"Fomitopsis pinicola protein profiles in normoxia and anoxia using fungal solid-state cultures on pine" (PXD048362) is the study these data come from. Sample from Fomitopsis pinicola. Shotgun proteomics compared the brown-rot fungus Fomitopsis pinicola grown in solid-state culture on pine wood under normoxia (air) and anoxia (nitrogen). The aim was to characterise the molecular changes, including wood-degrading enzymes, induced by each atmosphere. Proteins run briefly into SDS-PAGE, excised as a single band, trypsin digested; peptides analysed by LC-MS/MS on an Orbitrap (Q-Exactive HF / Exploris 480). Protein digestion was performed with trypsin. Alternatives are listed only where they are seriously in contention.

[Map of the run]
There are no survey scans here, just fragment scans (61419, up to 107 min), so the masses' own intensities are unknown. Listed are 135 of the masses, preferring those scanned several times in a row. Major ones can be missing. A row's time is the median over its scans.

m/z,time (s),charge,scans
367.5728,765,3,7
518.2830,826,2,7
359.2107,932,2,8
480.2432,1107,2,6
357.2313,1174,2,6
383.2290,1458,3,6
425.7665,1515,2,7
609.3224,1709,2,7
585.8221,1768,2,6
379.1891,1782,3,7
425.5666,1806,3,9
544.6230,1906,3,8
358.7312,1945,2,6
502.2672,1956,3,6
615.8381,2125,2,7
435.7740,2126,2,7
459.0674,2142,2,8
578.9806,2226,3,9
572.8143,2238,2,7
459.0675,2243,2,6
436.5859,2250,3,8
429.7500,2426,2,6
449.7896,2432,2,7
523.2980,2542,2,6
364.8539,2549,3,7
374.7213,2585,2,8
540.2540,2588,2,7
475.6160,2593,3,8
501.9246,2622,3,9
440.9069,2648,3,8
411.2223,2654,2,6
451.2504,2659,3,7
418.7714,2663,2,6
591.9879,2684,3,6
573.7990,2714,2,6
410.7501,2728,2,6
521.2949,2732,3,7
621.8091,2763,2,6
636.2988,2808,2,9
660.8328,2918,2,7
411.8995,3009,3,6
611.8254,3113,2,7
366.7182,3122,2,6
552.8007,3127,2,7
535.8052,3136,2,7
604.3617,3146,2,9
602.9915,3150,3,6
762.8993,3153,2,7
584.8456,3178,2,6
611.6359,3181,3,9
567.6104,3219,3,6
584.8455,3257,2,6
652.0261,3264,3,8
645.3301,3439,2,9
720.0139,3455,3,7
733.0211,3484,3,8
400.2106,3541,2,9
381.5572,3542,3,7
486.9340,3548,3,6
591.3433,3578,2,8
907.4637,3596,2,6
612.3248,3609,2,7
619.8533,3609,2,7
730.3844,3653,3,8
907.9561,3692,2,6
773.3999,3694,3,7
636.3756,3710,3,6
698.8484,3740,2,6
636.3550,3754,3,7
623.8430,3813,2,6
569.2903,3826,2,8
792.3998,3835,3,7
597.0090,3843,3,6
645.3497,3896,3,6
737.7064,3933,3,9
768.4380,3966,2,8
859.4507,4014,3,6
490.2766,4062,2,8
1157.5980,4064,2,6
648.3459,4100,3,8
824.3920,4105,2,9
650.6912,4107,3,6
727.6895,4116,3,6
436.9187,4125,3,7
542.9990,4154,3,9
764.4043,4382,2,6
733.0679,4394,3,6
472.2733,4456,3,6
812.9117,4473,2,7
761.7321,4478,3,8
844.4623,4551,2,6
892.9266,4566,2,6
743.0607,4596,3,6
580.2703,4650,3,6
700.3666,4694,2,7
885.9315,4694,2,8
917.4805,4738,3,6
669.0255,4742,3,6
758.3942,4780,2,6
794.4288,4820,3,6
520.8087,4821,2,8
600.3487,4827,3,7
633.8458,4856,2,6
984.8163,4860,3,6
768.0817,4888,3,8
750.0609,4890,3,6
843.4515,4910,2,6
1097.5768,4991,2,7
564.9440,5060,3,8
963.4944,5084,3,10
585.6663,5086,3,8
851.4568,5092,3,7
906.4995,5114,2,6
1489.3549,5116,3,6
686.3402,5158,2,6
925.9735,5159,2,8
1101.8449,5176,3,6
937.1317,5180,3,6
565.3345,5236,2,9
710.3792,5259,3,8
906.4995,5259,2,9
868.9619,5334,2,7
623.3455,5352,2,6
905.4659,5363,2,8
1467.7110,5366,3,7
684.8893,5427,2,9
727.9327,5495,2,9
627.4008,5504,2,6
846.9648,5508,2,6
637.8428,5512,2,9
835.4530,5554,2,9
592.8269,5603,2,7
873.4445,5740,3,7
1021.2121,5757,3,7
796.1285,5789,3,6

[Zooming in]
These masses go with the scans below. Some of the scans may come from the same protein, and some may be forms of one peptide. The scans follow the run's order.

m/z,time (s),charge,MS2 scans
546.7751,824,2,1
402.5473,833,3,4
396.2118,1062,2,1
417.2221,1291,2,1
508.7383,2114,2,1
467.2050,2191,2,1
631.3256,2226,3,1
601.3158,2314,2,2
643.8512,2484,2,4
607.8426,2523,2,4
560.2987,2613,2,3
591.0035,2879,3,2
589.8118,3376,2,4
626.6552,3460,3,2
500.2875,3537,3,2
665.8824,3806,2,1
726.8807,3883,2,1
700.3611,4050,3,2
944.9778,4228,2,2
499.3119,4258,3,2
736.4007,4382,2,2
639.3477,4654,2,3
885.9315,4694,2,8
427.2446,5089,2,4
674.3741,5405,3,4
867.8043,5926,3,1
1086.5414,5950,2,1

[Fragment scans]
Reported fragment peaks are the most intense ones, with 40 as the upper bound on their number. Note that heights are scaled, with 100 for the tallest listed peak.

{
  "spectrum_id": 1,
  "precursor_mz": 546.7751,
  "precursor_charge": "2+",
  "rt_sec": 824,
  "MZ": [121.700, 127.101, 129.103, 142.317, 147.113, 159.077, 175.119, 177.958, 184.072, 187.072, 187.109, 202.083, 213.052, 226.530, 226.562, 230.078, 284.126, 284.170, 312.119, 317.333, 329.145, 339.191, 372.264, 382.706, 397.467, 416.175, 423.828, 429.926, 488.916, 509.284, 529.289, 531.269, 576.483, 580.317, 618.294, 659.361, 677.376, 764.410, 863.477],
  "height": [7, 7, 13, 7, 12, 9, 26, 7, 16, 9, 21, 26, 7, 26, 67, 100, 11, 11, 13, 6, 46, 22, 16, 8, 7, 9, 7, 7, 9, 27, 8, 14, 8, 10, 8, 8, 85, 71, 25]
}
Assignments:
y1-18: 129.103
y1: 147.113
int. VS: 187.109
a2: 202.083
b2-17: 213.052
b2: 230.078
y2: 284.170
b3-17: 312.119
b3: 329.145
y7^2+: 339.191
y8^2+: 382.706
b4: 416.175
y5: 509.284
int. PAGPAH: 531.269
y6: 580.317
y7: 677.376
y8: 764.410
y9: 863.477
Top candidate: NDVSPAGPAHK [99%]
From: Voltage-dependent ion-selective channel (FOMPIDRAFT_1024988, S8DWK0, Fomitopsis schrenkii)

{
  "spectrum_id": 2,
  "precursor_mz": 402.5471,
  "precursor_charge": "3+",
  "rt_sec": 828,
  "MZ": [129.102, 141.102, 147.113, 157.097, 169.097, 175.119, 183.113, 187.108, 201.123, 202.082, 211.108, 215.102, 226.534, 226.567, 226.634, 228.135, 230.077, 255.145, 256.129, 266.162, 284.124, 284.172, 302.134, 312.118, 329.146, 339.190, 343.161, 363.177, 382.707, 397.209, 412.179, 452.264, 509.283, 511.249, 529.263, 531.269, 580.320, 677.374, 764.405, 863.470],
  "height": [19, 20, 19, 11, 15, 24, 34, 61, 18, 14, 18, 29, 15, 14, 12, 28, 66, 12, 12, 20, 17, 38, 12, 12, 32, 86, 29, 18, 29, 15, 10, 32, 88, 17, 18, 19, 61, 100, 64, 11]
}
Compared with scan 1, this peptide measures about 113.08 Da heavier. Recurring here: that scan's y2, y5, y6, y7, y7^2+, y8, y8^2+ and y9. Shifted by that mass: scan 1's b2 to 343.161 (b3 here), b4 to 529.263 (b5 here).
Assignments:
y1-18: 129.102
int. PA-28: 141.102
y1: 147.113
int. PA: 169.097
int. VS: 187.108
int. ND-28: 202.082
b2-17: 211.108
int. DV: 215.102
y4^2+: 226.634
b2: 228.135
int. ND: 230.077
y5^2+: 255.145
int. SPA: 256.129
y2-18: 266.162
int. DVS-18: 284.124
y2: 284.172
int. DVS: 302.134
int. NDV: 329.146
y7^2+: 339.190
b3: 343.161
int. GPAH: 363.177
y8^2+: 382.707
y4: 452.264
y5: 509.283
b5-18: 511.249
b5: 529.263
int. PAGPAH: 531.269
y6: 580.320
y7: 677.374
y8: 764.405
y9: 863.470
Top candidate: LNDVSPAGPAHK [99%]
From: Voltage-dependent ion-selective channel (FOMPIDRAFT_1024988, S8DWK0, Fomitopsis schrenkii)

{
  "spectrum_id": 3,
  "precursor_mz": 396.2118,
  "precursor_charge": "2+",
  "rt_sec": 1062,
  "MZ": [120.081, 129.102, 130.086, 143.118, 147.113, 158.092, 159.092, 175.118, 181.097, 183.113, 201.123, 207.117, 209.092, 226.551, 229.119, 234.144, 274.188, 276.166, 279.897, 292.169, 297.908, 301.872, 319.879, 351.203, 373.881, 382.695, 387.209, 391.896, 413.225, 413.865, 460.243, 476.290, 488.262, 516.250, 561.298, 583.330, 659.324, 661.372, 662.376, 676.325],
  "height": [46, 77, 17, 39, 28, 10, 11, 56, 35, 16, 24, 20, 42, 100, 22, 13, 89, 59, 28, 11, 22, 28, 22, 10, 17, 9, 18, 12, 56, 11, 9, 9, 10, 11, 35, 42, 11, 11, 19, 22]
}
Assignments:
y1-17: 158.092
y1: 175.118
a2: 181.097
b2: 209.092
y2: 276.166
y5^2+: 292.169
prec-18^2+: 387.209
y3: 413.225
a5: 488.262
b5: 516.250
y5: 583.330
y6-18: 662.376
Top candidate: [Gln->pyro-Glu]-QPGLHTR [95%]
From: Voltage-dependent ion-selective channel (FOMPIDRAFT_1024988, S8DWK0, Fomitopsis schrenkii)

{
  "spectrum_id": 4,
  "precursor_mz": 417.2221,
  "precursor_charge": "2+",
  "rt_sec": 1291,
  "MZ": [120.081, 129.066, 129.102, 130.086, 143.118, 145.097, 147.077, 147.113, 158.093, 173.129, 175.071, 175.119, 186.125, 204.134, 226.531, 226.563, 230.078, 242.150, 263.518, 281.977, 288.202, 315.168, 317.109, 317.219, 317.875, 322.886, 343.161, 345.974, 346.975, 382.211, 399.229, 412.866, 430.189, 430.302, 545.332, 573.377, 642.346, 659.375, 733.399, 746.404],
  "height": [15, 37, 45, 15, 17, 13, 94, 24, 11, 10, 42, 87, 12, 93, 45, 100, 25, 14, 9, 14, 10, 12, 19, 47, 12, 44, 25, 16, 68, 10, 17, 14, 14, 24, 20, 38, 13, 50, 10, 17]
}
Assignments:
y1-18: 129.102
y1-17: 130.086
a2: 147.077
y1: 147.113
b2: 175.071
y2-18: 186.125
y2: 204.134
int. SND: 317.109
y3: 317.219
int. NDL: 343.161
y4: 430.302
y5: 545.332
y6-17: 642.346
y6: 659.375
y7: 746.404
Top candidate: SSNDLLGK [99%]
From: Voltage-dependent ion-selective channel (FOMPIDRAFT_1024988, S8DWK0, Fomitopsis schrenkii)

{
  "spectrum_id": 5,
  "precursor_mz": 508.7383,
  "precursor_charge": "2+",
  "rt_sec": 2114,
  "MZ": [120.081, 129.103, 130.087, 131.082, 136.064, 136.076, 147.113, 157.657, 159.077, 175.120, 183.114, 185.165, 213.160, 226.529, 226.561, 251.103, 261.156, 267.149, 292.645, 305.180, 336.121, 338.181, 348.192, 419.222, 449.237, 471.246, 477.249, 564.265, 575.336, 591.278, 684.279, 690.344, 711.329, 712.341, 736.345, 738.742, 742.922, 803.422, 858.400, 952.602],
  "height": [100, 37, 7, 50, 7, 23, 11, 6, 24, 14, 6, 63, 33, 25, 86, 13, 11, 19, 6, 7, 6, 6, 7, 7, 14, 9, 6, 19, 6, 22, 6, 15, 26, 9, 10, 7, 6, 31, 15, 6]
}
Assignments:
immonium F: 120.081
y1-18: 129.103
y1-17: 130.087
a2: 131.082
y1: 147.113
b2: 159.077
y2: 261.156
y3: 348.192
y4: 449.237
y5: 564.265
y6: 711.329
y7: 858.400
Top candidate: SAFFDTSNK [99%]
From: Amidohydrolase-related domain-containing protein (FOMPIDRAFT_1062698, S8DWF2, Fomitopsis schrenkii)

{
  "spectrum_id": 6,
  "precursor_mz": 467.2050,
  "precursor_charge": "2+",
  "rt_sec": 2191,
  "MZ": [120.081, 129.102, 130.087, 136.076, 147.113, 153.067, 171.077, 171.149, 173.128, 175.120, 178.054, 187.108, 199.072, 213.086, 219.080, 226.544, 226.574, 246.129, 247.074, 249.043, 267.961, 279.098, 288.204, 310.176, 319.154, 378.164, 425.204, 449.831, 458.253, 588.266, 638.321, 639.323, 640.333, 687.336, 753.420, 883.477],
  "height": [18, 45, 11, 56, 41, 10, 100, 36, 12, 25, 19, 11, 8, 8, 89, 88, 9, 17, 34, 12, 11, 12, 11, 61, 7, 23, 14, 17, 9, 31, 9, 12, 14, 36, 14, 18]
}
Assignments:
y1-18: 129.102
y1-17: 130.087
immonium Y: 136.076
y1: 147.113
a2: 219.080
b2: 247.074
y2: 310.176
int. VYD: 378.164
y3: 425.204
y4: 588.266
y5: 687.336
Top candidate: DMVYDYK [99%]
From: Amidohydrolase-related domain-containing protein (FOMPIDRAFT_1062698, S8DWF2, Fomitopsis schrenkii)

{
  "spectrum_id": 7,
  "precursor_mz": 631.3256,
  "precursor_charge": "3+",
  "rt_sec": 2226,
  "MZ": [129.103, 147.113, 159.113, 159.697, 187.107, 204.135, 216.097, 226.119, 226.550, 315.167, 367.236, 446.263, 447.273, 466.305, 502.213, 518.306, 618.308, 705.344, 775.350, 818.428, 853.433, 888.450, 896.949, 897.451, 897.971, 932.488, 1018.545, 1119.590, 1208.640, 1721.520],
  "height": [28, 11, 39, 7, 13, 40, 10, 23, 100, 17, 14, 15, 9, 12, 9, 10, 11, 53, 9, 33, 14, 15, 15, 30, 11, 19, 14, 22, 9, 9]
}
Assignments:
y1-18: 129.103
y1: 147.113
a2: 159.113
b2: 187.107
y2: 204.135
int. SGA: 216.097
b3-18: 226.119
b4: 315.167
y4: 446.263
y6: 618.308
y7: 705.344
y8: 818.428
y17^2+: 853.433
y18^2+: 896.949
y18^2+ iso1: 897.451
y10: 1018.545
y11: 1119.590
Top candidate: VSGAQDSKTSLISGDLEGK [99%]
From: Voltage-dependent ion-selective channel (FOMPIDRAFT_1024988, S8DWK0, Fomitopsis schrenkii)

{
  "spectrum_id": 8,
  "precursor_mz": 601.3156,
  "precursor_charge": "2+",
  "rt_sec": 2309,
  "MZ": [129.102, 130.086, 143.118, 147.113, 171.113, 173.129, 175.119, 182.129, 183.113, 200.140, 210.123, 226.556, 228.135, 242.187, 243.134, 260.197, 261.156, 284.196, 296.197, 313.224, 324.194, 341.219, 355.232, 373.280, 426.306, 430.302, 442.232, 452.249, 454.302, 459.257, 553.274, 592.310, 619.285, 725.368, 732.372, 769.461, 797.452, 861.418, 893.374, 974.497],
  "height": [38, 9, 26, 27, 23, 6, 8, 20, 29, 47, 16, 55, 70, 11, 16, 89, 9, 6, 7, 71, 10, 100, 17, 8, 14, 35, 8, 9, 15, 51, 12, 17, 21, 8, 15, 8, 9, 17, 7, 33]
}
Assignments:
y1-18: 129.102
y1-17: 130.086
y1: 147.113
a2: 200.140
b2-18: 210.123
b2: 228.135
int. LE: 243.134
y2: 261.156
a3: 313.224
b3-17: 324.194
b3: 341.219
y4-17: 442.232
b4-18: 452.249
y4: 459.257
prec-18^2+: 592.310
y5: 619.285
b6-18: 725.368
y6: 732.372
y7: 861.418
y8: 974.497
Top candidate: QVLELC[Carbamidomethyl]PTNK [99%]
From: Amidohydrolase-related domain-containing protein (FOMPIDRAFT_1062698, S8DWF2, Fomitopsis schrenkii)

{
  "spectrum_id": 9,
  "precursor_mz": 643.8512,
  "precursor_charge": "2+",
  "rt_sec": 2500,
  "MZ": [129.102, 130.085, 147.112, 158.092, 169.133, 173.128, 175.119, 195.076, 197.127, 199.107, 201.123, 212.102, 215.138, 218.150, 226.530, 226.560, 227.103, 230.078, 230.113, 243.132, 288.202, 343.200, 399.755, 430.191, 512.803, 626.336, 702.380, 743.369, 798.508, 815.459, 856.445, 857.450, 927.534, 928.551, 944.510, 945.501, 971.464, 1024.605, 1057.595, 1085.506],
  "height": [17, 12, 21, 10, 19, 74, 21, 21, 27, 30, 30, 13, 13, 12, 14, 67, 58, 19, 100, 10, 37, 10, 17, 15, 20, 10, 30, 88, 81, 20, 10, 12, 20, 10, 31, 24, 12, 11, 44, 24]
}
Assignments:
y1-18: 129.102
y1-17: 130.085
y1: 147.112
y2-17: 201.123
b2-18: 212.102
y2: 218.150
b2: 230.113
b3: 343.200
y6: 702.380
y7: 815.459
y8: 944.510
y9: 1057.595
Top candidate: TQIELENQIAK [99%]
From: Voltage-dependent ion-selective channel (FOMPIDRAFT_1024988, S8DWK0, Fomitopsis schrenkii)

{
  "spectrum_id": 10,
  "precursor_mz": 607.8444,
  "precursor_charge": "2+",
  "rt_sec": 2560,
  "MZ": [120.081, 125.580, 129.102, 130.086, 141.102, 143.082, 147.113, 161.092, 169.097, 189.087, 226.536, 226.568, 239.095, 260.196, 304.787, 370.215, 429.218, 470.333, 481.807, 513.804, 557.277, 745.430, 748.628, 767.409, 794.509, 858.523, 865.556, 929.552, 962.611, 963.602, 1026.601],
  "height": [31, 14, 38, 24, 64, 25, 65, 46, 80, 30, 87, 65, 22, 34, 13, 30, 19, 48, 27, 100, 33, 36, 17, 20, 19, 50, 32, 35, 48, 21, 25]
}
Assignments:
y1-18: 129.102
y1-17: 130.086
int. PA-28: 141.102
y1: 147.113
a2: 161.092
int. PA: 169.097
b2: 189.087
y2: 260.196
int. PALM[Oxidation]: 429.218
y4: 470.333
y9-64^2+: 481.807
y9^2+: 513.804
int. PALM[Oxidation]Q: 557.277
y6: 745.430
y7-64: 794.509
y8-64: 865.556
y8: 929.552
y9: 1026.601
Top candidate: STPALM[Oxidation]QPIIK [99%]
From: Amidohydrolase-related domain-containing protein (FOMPIDRAFT_1062698, S8DWF2, Fomitopsis schrenkii)

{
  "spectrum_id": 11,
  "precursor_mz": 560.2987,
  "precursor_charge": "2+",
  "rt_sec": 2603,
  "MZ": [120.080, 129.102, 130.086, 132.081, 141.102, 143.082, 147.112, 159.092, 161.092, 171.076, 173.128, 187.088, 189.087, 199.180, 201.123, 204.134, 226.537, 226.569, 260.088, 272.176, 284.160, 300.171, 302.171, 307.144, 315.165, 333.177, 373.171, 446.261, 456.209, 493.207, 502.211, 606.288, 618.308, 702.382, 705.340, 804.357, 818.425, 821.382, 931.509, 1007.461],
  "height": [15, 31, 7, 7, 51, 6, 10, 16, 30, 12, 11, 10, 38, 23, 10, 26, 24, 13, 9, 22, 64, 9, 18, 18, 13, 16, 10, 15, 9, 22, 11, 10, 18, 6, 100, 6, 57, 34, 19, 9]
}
Compared with scan 7, the neutral mass is about 772.37 Da lighter. Shared peaks include scan 7's y1, y2, y4, y6, y7 and y8.
Assignments:
y1-18: 129.102
y1-17: 130.086
y1: 147.112
a2: 161.092
b2-18: 171.076
int. SL-28: 173.128
b2: 189.087
int. SL: 201.123
y2: 204.134
int. SGD: 260.088
b3-18: 284.160
b3: 302.171
y3-18: 315.165
y3: 333.177
int. ISGD: 373.171
y4: 446.261
y6: 618.308
y7: 705.340
y8: 818.425
y9: 931.509
Top candidate: TSLISGDLEGK [99%]
From: Voltage-dependent ion-selective channel (FOMPIDRAFT_1024988, S8DWK0, Fomitopsis schrenkii)

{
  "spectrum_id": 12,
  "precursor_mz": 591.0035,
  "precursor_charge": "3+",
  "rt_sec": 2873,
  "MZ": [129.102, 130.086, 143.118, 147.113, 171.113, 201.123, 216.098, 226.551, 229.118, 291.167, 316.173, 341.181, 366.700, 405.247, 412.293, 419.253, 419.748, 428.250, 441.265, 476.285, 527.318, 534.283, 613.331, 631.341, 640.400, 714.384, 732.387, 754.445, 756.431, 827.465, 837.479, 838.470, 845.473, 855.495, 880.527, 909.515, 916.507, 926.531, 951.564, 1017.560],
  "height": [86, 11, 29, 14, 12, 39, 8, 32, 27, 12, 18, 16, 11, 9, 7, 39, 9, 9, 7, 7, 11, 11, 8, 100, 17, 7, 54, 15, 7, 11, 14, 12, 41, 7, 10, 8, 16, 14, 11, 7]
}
Assignments:
y1-18: 129.102
y1-17: 130.086
a2: 143.118
y1: 147.113
b2: 171.113
int. LD-28: 201.123
int. NT: 216.098
int. LD: 229.118
y3: 291.167
y6^2+: 316.173
int. PDK: 341.181
y7^2+: 366.700
b4: 412.293
b8^2+: 428.250
b5: 527.318
y5: 534.283
y6-18: 613.331
y6: 631.341
b6: 640.400
y7-18: 714.384
y7: 732.387
b7: 754.445
y8-18: 827.465
b8-18: 837.479
b8-17: 838.470
y8: 845.473
b8: 855.495
b9-17: 909.515
y9: 916.507
b9: 926.531
y10: 1017.560
Top candidate: GLKLDLNTALTPDKGSK [99%]
From: Voltage-dependent ion-selective channel (FOMPIDRAFT_1024988, S8DWK0, Fomitopsis schrenkii)

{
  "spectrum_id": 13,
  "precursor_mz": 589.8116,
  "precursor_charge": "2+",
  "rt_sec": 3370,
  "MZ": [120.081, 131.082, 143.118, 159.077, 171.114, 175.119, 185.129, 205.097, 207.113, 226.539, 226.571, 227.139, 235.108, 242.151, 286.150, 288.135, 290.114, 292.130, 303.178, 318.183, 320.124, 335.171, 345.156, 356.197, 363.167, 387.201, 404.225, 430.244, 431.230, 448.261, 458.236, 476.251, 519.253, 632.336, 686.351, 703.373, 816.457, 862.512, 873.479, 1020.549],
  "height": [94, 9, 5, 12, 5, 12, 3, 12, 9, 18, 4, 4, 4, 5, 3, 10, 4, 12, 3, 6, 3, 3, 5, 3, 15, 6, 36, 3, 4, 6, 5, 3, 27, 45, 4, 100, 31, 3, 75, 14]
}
Assignments:
immonium F: 120.081
a2: 131.082
int. GL-28: 143.118
b2: 159.077
int. GL: 171.114
y1: 175.119
int. LA: 185.129
int. FG: 205.097
int. SF-28: 207.113
int. SF: 235.108
int. GLA: 242.151
y2-17: 286.150
b3-18: 288.135
int. SFG: 292.130
y2: 303.178
int. FGL: 318.183
a4: 335.171
b4-18: 345.156
b4: 363.167
y3-17: 387.201
y3: 404.225
b5-18: 458.236
b5: 476.251
y4: 519.253
y5: 632.336
y6-17: 686.351
y6: 703.373
y7: 816.457
y8: 873.479
y9: 1020.549
Top candidate: ASFGLALDTQR [99%]
From: Voltage-dependent ion-selective channel (FOMPIDRAFT_1024988, S8DWK0, Fomitopsis schrenkii)

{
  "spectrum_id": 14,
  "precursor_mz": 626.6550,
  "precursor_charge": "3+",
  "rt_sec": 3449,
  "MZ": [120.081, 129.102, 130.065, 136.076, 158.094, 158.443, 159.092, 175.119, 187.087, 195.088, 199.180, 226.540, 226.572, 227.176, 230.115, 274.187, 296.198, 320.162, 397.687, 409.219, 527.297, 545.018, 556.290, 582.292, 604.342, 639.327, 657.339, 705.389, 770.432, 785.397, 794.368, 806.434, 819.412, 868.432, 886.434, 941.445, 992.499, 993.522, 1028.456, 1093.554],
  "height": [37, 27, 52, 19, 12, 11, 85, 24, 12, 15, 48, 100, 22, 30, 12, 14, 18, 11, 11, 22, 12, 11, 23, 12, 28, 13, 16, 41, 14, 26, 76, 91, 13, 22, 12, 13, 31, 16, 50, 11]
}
Assignments:
immonium F: 120.081
y1-17: 158.094
immonium W: 159.092
y1: 175.119
b2: 195.088
int. TQ: 230.115
b6-18^2+: 320.162
b4: 409.219
b5: 556.290
y5: 604.342
b6-18: 639.327
b6: 657.339
y6: 705.389
b7: 785.397
y7: 806.434
b8-18: 868.432
b8: 886.434
y8: 992.499
y9: 1093.554
Top candidate: HGLTFTQTWTTTNTLR [99%]
From: Voltage-dependent ion-selective channel (FOMPIDRAFT_1024988, S8DWK0, Fomitopsis schrenkii)

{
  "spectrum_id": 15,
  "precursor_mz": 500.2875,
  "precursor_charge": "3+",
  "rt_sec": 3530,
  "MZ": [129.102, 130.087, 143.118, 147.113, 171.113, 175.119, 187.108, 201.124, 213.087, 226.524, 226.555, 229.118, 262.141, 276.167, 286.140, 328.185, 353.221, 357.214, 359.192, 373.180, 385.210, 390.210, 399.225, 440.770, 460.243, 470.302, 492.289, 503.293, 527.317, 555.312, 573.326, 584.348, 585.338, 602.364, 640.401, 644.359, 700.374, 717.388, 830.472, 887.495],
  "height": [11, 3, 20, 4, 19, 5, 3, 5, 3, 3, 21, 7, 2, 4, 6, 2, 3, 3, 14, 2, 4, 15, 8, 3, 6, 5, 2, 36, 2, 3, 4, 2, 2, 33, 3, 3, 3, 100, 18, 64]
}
Against scan 12, the neutral mass is about 272.15 Da lighter. Shared peaks include that scan's b2, b5, b6 and y1. Shifted by that mass: that scan's y5 to 262.141 (y2 here), y6 to 359.192 (y3 here), y7 to 460.243 (y4 here), y8 to 573.326 (y5 here), y9 to 644.359 (y6 here).
Assignments:
y1-18: 129.102
y1-17: 130.087
a2: 143.118
y1: 147.113
b2: 171.113
y2: 262.141
y3: 359.192
y4: 460.243
b5: 527.317
y5-18: 555.312
y5: 573.326
b6: 640.401
y6: 644.359
Top candidate: GLKLDLNTALTPDK [99%]
From: Voltage-dependent ion-selective channel (FOMPIDRAFT_1024988, S8DWK0, Fomitopsis schrenkii)
Probably mixed in: LGIDVLNTR (2+, m/z 500.79): y1 175.119, y2 276.167, y3 390.210, b4 399.225, y4 503.293, y5 602.364, y6 717.388, y7 830.472, y8 887.495

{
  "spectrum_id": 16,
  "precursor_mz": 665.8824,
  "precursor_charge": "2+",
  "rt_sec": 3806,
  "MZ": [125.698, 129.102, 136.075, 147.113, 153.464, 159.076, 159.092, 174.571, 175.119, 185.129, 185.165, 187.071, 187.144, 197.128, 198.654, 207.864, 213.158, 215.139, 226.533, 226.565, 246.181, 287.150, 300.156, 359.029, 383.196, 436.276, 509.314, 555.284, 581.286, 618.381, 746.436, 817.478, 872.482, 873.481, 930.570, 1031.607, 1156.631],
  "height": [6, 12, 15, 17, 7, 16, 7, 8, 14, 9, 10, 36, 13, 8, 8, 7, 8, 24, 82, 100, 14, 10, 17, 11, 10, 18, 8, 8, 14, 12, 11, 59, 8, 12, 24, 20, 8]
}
Assignments:
y1-18: 129.102
y1: 147.113
a2: 159.076
b2: 187.071
y2: 246.181
b3: 300.156
b4-18: 383.196
y6: 618.381
y7: 746.436
y8: 817.478
y9: 930.570
y10: 1031.607
Top candidate: GELTLAQATSIVK [99%]
From: Amidohydrolase-related domain-containing protein (FOMPIDRAFT_1062698, S8DWF2, Fomitopsis schrenkii)

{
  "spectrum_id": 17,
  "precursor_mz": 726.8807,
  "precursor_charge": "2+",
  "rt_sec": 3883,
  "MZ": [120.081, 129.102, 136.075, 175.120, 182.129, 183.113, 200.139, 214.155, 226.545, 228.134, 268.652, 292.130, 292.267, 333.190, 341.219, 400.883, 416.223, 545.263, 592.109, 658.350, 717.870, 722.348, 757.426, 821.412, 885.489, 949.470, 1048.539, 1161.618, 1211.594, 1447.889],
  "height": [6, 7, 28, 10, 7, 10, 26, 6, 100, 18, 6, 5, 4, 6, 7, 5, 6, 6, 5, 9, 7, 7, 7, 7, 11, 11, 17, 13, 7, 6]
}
Assignments:
immonium Y: 136.075
y1: 175.120
a2: 200.139
b2: 228.134
b3: 341.219
y4-64: 416.223
y5-64: 545.263
y6-64: 658.350
prec-18^2+: 717.870
y6: 722.348
y7: 821.412
y8: 949.470
y9-64: 1048.539
y10-64: 1161.618
Top candidate: QVLYQVLEASM[Oxidation]R [99%]
From: Amidohydrolase-related domain-containing protein (FOMPIDRAFT_1062698, S8DWF2, Fomitopsis schrenkii)

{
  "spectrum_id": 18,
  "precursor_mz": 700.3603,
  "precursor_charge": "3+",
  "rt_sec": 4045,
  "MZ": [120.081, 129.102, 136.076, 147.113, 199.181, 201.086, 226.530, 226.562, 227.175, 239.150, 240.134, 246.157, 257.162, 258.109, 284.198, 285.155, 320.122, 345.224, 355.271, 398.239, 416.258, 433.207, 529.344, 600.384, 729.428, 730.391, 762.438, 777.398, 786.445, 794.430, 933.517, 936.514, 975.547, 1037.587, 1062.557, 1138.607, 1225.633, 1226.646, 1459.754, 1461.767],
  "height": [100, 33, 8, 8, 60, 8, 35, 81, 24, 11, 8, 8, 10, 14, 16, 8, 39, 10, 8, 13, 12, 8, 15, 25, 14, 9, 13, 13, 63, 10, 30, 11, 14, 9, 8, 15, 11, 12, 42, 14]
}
Assignments:
immonium F: 120.081
y1-18: 129.102
immonium Y: 136.076
y1: 147.113
int. GAE: 258.109
int. LLG: 284.198
b3: 320.122
b4: 433.207
y7: 762.438
y15^2+: 777.398
y9: 975.547
y10: 1138.607
y11: 1225.633
y11 iso1: 1226.646
Top candidate: DGFLLGAEASYNVTEGKVTK [90%]
From: Voltage-dependent ion-selective channel (FOMPIDRAFT_1024988, S8DWK0, Fomitopsis schrenkii)

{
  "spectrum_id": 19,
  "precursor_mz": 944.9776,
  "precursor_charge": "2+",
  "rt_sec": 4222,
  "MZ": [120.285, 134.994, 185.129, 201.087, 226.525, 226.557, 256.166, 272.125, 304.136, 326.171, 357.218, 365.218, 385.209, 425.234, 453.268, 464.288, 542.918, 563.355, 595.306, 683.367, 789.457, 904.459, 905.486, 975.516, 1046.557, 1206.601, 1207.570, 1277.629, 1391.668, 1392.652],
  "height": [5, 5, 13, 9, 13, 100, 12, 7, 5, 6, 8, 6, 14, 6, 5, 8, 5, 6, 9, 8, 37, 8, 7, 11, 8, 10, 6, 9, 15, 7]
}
Assignments:
b2: 185.129
int. AE: 201.087
b3: 256.166
int. AAE: 272.125
int. PEV: 326.171
y3: 365.218
b4: 385.209
y4: 464.288
y5: 563.355
b6-17: 595.306
b7: 683.367
y7: 789.457
y9: 975.516
y10: 1046.557
y11: 1206.601
y12: 1277.629
y13: 1391.668
Top candidate: LAAELNAC[Carbamidomethyl]AADPEVVAFK [99%]
From: Amidohydrolase-related domain-containing protein (FOMPIDRAFT_1062698, S8DWF2, Fomitopsis schrenkii)

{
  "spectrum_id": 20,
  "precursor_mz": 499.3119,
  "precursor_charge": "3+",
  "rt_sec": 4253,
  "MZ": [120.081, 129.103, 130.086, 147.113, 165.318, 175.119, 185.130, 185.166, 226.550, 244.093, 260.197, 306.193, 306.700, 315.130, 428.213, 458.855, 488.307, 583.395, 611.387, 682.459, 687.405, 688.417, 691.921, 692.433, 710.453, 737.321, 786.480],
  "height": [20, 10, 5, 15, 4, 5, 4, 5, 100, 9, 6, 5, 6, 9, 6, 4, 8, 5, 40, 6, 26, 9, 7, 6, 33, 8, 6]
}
Assignments:
y1-18: 129.103
y1-17: 130.086
y1: 147.113
a2: 185.166
int. QD: 244.093
y2: 260.197
b5^2+: 306.193
int. AQD: 315.130
int. AQDI: 428.213
y4: 488.307
a5: 583.395
b5: 611.387
a6: 682.459
y6: 687.405
y12^2+: 691.921
b6-18: 692.433
b6: 710.453
y7: 786.480
Top candidate: IVRIEVVAQDILK [99%]
From: Amidohydrolase-related domain-containing protein (FOMPIDRAFT_1062698, S8DWF2, Fomitopsis schrenkii)

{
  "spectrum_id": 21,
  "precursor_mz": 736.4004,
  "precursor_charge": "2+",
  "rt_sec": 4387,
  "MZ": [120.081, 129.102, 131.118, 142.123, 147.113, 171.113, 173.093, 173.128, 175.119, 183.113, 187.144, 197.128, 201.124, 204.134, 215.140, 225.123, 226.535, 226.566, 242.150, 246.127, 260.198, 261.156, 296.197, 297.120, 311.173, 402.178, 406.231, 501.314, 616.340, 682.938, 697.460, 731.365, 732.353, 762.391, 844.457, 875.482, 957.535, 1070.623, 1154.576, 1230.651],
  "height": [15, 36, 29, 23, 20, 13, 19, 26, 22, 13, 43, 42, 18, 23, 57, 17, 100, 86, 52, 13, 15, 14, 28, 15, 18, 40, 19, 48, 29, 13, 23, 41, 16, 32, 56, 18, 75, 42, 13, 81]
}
Assignments:
y1: 175.119
b2-17: 225.123
b2: 242.150
b3: 402.178
y5: 501.314
y6: 616.340
y7: 731.365
y8: 844.457
y9: 957.535
y10: 1070.623
y11: 1230.651
Top candidate: IQC[Carbamidomethyl]ILIDDGLGVR [99%]
From: Amidohydrolase-related domain-containing protein (FOMPIDRAFT_1062698, S8DWF2, Fomitopsis schrenkii)

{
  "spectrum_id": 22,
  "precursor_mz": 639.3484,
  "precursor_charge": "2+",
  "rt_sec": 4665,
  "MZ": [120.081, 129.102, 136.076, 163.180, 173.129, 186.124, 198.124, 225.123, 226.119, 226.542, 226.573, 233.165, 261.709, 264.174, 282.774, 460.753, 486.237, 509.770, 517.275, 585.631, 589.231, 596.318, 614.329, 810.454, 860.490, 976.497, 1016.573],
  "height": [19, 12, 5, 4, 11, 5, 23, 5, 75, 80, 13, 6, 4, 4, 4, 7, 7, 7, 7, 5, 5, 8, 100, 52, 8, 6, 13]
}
Assignments:
y1-18: 129.102
b2-18: 225.123
y8-18^2+: 460.753
y9-17^2+: 509.770
y4: 517.275
y5-18: 596.318
y5: 614.329
y7: 810.454
Top candidate: [Acetyl]-SLPQPVPPSWK [90%]
From: Voltage-dependent ion-selective channel (FOMPIDRAFT_1024988, S8DWK0, Fomitopsis schrenkii)

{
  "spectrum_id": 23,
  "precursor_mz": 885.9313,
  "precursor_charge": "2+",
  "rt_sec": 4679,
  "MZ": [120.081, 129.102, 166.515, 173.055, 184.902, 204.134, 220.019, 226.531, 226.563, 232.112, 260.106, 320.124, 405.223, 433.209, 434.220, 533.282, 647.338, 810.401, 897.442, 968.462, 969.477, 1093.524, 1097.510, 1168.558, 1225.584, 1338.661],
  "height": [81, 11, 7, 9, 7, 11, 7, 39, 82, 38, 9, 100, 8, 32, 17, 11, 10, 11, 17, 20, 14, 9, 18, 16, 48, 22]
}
Compared with scan 18, the neutral mass is about 328.21 Da lighter. The peaks in common include that scan's b3 and b4. Shifted by that mass: that scan's y7 to 434.220 (y4 here), y9 to 647.338 (y6 here), y10 to 810.401 (y7 here), y11 to 897.442 (y8 here).
Assignments:
immonium F: 120.081
y1-18: 129.102
b2: 173.055
y2: 204.134
b3: 320.124
b4: 433.209
y4: 434.220
y6: 647.338
y7: 810.401
y8: 897.442
y9: 968.462
y10: 1097.510
y11: 1168.558
y12: 1225.584
y13: 1338.661
Top candidate: DGFLLGAEASYNVTEGK [99%]
From: Voltage-dependent ion-selective channel (FOMPIDRAFT_1024988, S8DWK0, Fomitopsis schrenkii)

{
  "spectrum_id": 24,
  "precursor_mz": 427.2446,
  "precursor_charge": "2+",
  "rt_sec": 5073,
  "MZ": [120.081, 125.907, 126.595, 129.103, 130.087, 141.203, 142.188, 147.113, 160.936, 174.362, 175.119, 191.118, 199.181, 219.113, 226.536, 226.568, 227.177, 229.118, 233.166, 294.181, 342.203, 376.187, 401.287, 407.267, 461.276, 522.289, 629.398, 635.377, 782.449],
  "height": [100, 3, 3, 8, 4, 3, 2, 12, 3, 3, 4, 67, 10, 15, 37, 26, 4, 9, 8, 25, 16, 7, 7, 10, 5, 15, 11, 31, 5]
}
Assignments:
immonium F: 120.081
y1-18: 129.103
y1-17: 130.087
y1: 147.113
a2: 191.118
b2: 219.113
int. LD: 229.118
y2: 294.181
int. LDL: 342.203
int. FLD: 376.187
y3: 407.267
y4: 522.289
y5: 635.377
y6: 782.449
Top candidate: AFLDLFK [99%]
From: Voltage-dependent ion-selective channel (FOMPIDRAFT_1024988, S8DWK0, Fomitopsis schrenkii)

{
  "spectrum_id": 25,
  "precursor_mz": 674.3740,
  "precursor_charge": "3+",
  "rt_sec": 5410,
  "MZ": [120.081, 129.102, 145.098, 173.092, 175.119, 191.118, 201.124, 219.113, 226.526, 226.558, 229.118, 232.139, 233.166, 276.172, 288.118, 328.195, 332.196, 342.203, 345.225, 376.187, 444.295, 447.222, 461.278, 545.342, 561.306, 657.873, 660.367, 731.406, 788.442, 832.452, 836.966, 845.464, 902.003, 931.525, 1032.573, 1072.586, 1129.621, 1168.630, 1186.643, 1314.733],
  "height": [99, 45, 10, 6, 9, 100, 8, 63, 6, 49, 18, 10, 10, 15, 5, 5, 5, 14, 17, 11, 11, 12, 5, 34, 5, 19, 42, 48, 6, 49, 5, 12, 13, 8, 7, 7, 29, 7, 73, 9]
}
Assignments:
immonium F: 120.081
int. TA-28: 145.098
int. TA: 173.092
y1: 175.119
a2: 191.118
int. TV: 201.124
b2: 219.113
int. LD: 229.118
y2: 232.139
int. FK: 276.172
int. TAD: 288.118
y3-17: 328.195
b3: 332.196
int. LDL: 342.203
y3: 345.225
int. FLD: 376.187
y4: 444.295
b4: 447.222
y5: 545.342
y13^2+: 657.873
y6: 660.367
y7: 731.406
y8: 832.452
y16^2+: 845.464
y17^2+: 902.003
y9: 931.525
y10: 1032.573
b10-18: 1072.586
y11: 1129.621
y12-18: 1168.630
y12: 1186.643
y13: 1314.733
Top candidate: AFLDLFKGPTVTADTVIGR [99%]
From: Voltage-dependent ion-selective channel (FOMPIDRAFT_1024988, S8DWK0, Fomitopsis schrenkii)

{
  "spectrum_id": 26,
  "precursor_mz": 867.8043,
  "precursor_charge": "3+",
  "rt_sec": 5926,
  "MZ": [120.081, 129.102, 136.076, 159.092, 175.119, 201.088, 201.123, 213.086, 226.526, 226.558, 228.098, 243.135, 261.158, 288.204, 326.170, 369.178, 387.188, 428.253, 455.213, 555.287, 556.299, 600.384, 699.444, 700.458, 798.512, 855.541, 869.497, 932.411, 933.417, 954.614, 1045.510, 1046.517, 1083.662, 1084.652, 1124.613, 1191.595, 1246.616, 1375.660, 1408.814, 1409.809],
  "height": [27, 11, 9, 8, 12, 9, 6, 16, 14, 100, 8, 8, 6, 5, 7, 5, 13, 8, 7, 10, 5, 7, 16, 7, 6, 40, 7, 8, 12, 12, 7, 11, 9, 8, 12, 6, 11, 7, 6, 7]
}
Assignments:
immonium F: 120.081
y1: 175.119
y2: 288.204
int. PDL: 326.170
b4-18: 369.178
b4: 387.188
int. PDLE: 455.213
y5: 600.384
y6: 699.444
y7: 798.512
y8: 855.541
y9: 954.614
y10: 1083.662
b11: 1191.595
y13: 1408.814
y13 iso1: 1409.809
Top candidate: TGLDISVTQEFPDLEVGVVQLALR at M+2 [85%]
From: Amidohydrolase-related domain-containing protein (FOMPIDRAFT_1062698, S8DWF2, Fomitopsis schrenkii)

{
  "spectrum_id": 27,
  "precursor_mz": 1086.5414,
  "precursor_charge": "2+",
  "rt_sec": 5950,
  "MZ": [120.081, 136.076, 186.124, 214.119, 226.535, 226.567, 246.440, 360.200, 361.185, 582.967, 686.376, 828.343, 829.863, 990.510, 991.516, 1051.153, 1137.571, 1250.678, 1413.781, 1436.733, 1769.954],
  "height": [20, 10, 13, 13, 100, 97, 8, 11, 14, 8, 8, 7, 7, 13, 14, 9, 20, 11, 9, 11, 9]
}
Assignments:
immonium F: 120.081
a2: 186.124
b2: 214.119
y3: 360.200
b3: 361.185
y9: 990.510
y9 iso1: 991.516
y10: 1137.571
y13: 1436.733
Top candidate: NVFLDFGEIFPFLSADGQR [90%]
From: Amidohydrolase-related domain-containing protein (FOMPIDRAFT_1062698, S8DWF2, Fomitopsis schrenkii)

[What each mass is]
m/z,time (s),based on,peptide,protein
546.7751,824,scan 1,NDVSPAGPAHK,Voltage-dependent ion-selective channel (S8DWK0)
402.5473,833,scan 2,LNDVSPAGPAHK,Voltage-dependent ion-selective channel (S8DWK0)
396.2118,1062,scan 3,[Gln->pyro-Glu]-QPGLHTR,Voltage-dependent ion-selective channel (S8DWK0)
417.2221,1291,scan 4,SSNDLLGK,Voltage-dependent ion-selective channel (S8DWK0)
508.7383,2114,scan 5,SAFFDTSNK,Amidohydrolase-related domain-containing protein (S8DWF2)
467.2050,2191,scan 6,DMVYDYK,Amidohydrolase-related domain-containing protein (S8DWF2)
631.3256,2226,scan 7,VSGAQDSKTSLISGDLEGK,Voltage-dependent ion-selective channel (S8DWK0)
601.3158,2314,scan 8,QVLELC[Carbamidomethyl]PTNK,Amidohydrolase-related domain-containing protein (S8DWF2)
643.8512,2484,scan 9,TQIELENQIAK,Voltage-dependent ion-selective channel (S8DWK0)
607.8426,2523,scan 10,STPALM[Oxidation]QPIIK,Amidohydrolase-related domain-containing protein (S8DWF2)
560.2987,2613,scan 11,TSLISGDLEGK,Voltage-dependent ion-selective channel (S8DWK0)
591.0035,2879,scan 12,GLKLDLNTALTPDKGSK,Voltage-dependent ion-selective channel (S8DWK0)
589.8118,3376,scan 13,ASFGLALDTQR,Voltage-dependent ion-selective channel (S8DWK0)
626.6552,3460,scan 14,HGLTFTQTWTTTNTLR,Voltage-dependent ion-selective channel (S8DWK0)
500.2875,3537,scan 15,GLKLDLNTALTPDK,Voltage-dependent ion-selective channel (S8DWK0)
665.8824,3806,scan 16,GELTLAQATSIVK,Amidohydrolase-related domain-containing protein (S8DWF2)
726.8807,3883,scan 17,QVLYQVLEASM[Oxidation]R,Amidohydrolase-related domain-containing protein (S8DWF2)
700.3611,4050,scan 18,DGFLLGAEASYNVTEGKVTK,Voltage-dependent ion-selective channel (S8DWK0)
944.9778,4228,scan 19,LAAELNAC[Carbamidomethyl]AADPEVVAFK,Amidohydrolase-related domain-containing protein (S8DWF2)
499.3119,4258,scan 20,IVRIEVVAQDILK,Amidohydrolase-related domain-containing protein (S8DWF2)
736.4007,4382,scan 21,IQC[Carbamidomethyl]ILIDDGLGVR,Amidohydrolase-related domain-containing protein (S8DWF2)
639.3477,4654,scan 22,[Acetyl]-SLPQPVPPSWK,Voltage-dependent ion-selective channel (S8DWK0)
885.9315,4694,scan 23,DGFLLGAEASYNVTEGK,Voltage-dependent ion-selective channel (S8DWK0)
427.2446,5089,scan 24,AFLDLFK,Voltage-dependent ion-selective channel (S8DWK0)
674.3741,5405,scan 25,AFLDLFKGPTVTADTVIGR,Voltage-dependent ion-selective channel (S8DWK0)
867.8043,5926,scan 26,TGLDISVTQEFPDLEVGVVQLALR at M+2,Amidohydrolase-related domain-containing protein (S8DWF2)
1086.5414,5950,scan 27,NVFLDFGEIFPFLSADGQR,Amidohydrolase-related domain-containing protein (S8DWF2)

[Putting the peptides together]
- Scans 1, 2, 3, 4, 7, 9, 11, 12, 13, 14, 15, 18, 22, 23, 24 and 25: 16 peptides of Voltage-dependent ion-selective channel (FOMPIDRAFT_1024988, S8DWK0, Fomitopsis schrenkii). These scans cover residues 2-12, 17-24, 47-65, 71-114, 124-169 and 263-285 of its 294 residues.
- Scans 5, 6, 8, 10, 16, 17, 19, 20, 21, 26 and 27: 11 peptides of Amidohydrolase-related domain-containing protein (FOMPIDRAFT_1062698, S8DWF2, Fomitopsis schrenkii). These scans cover residues 110-129, 142-154, 179-196, 203-226, 275-285, 314-332, 337-346, 369-380 and 382-403 of its 414 residues.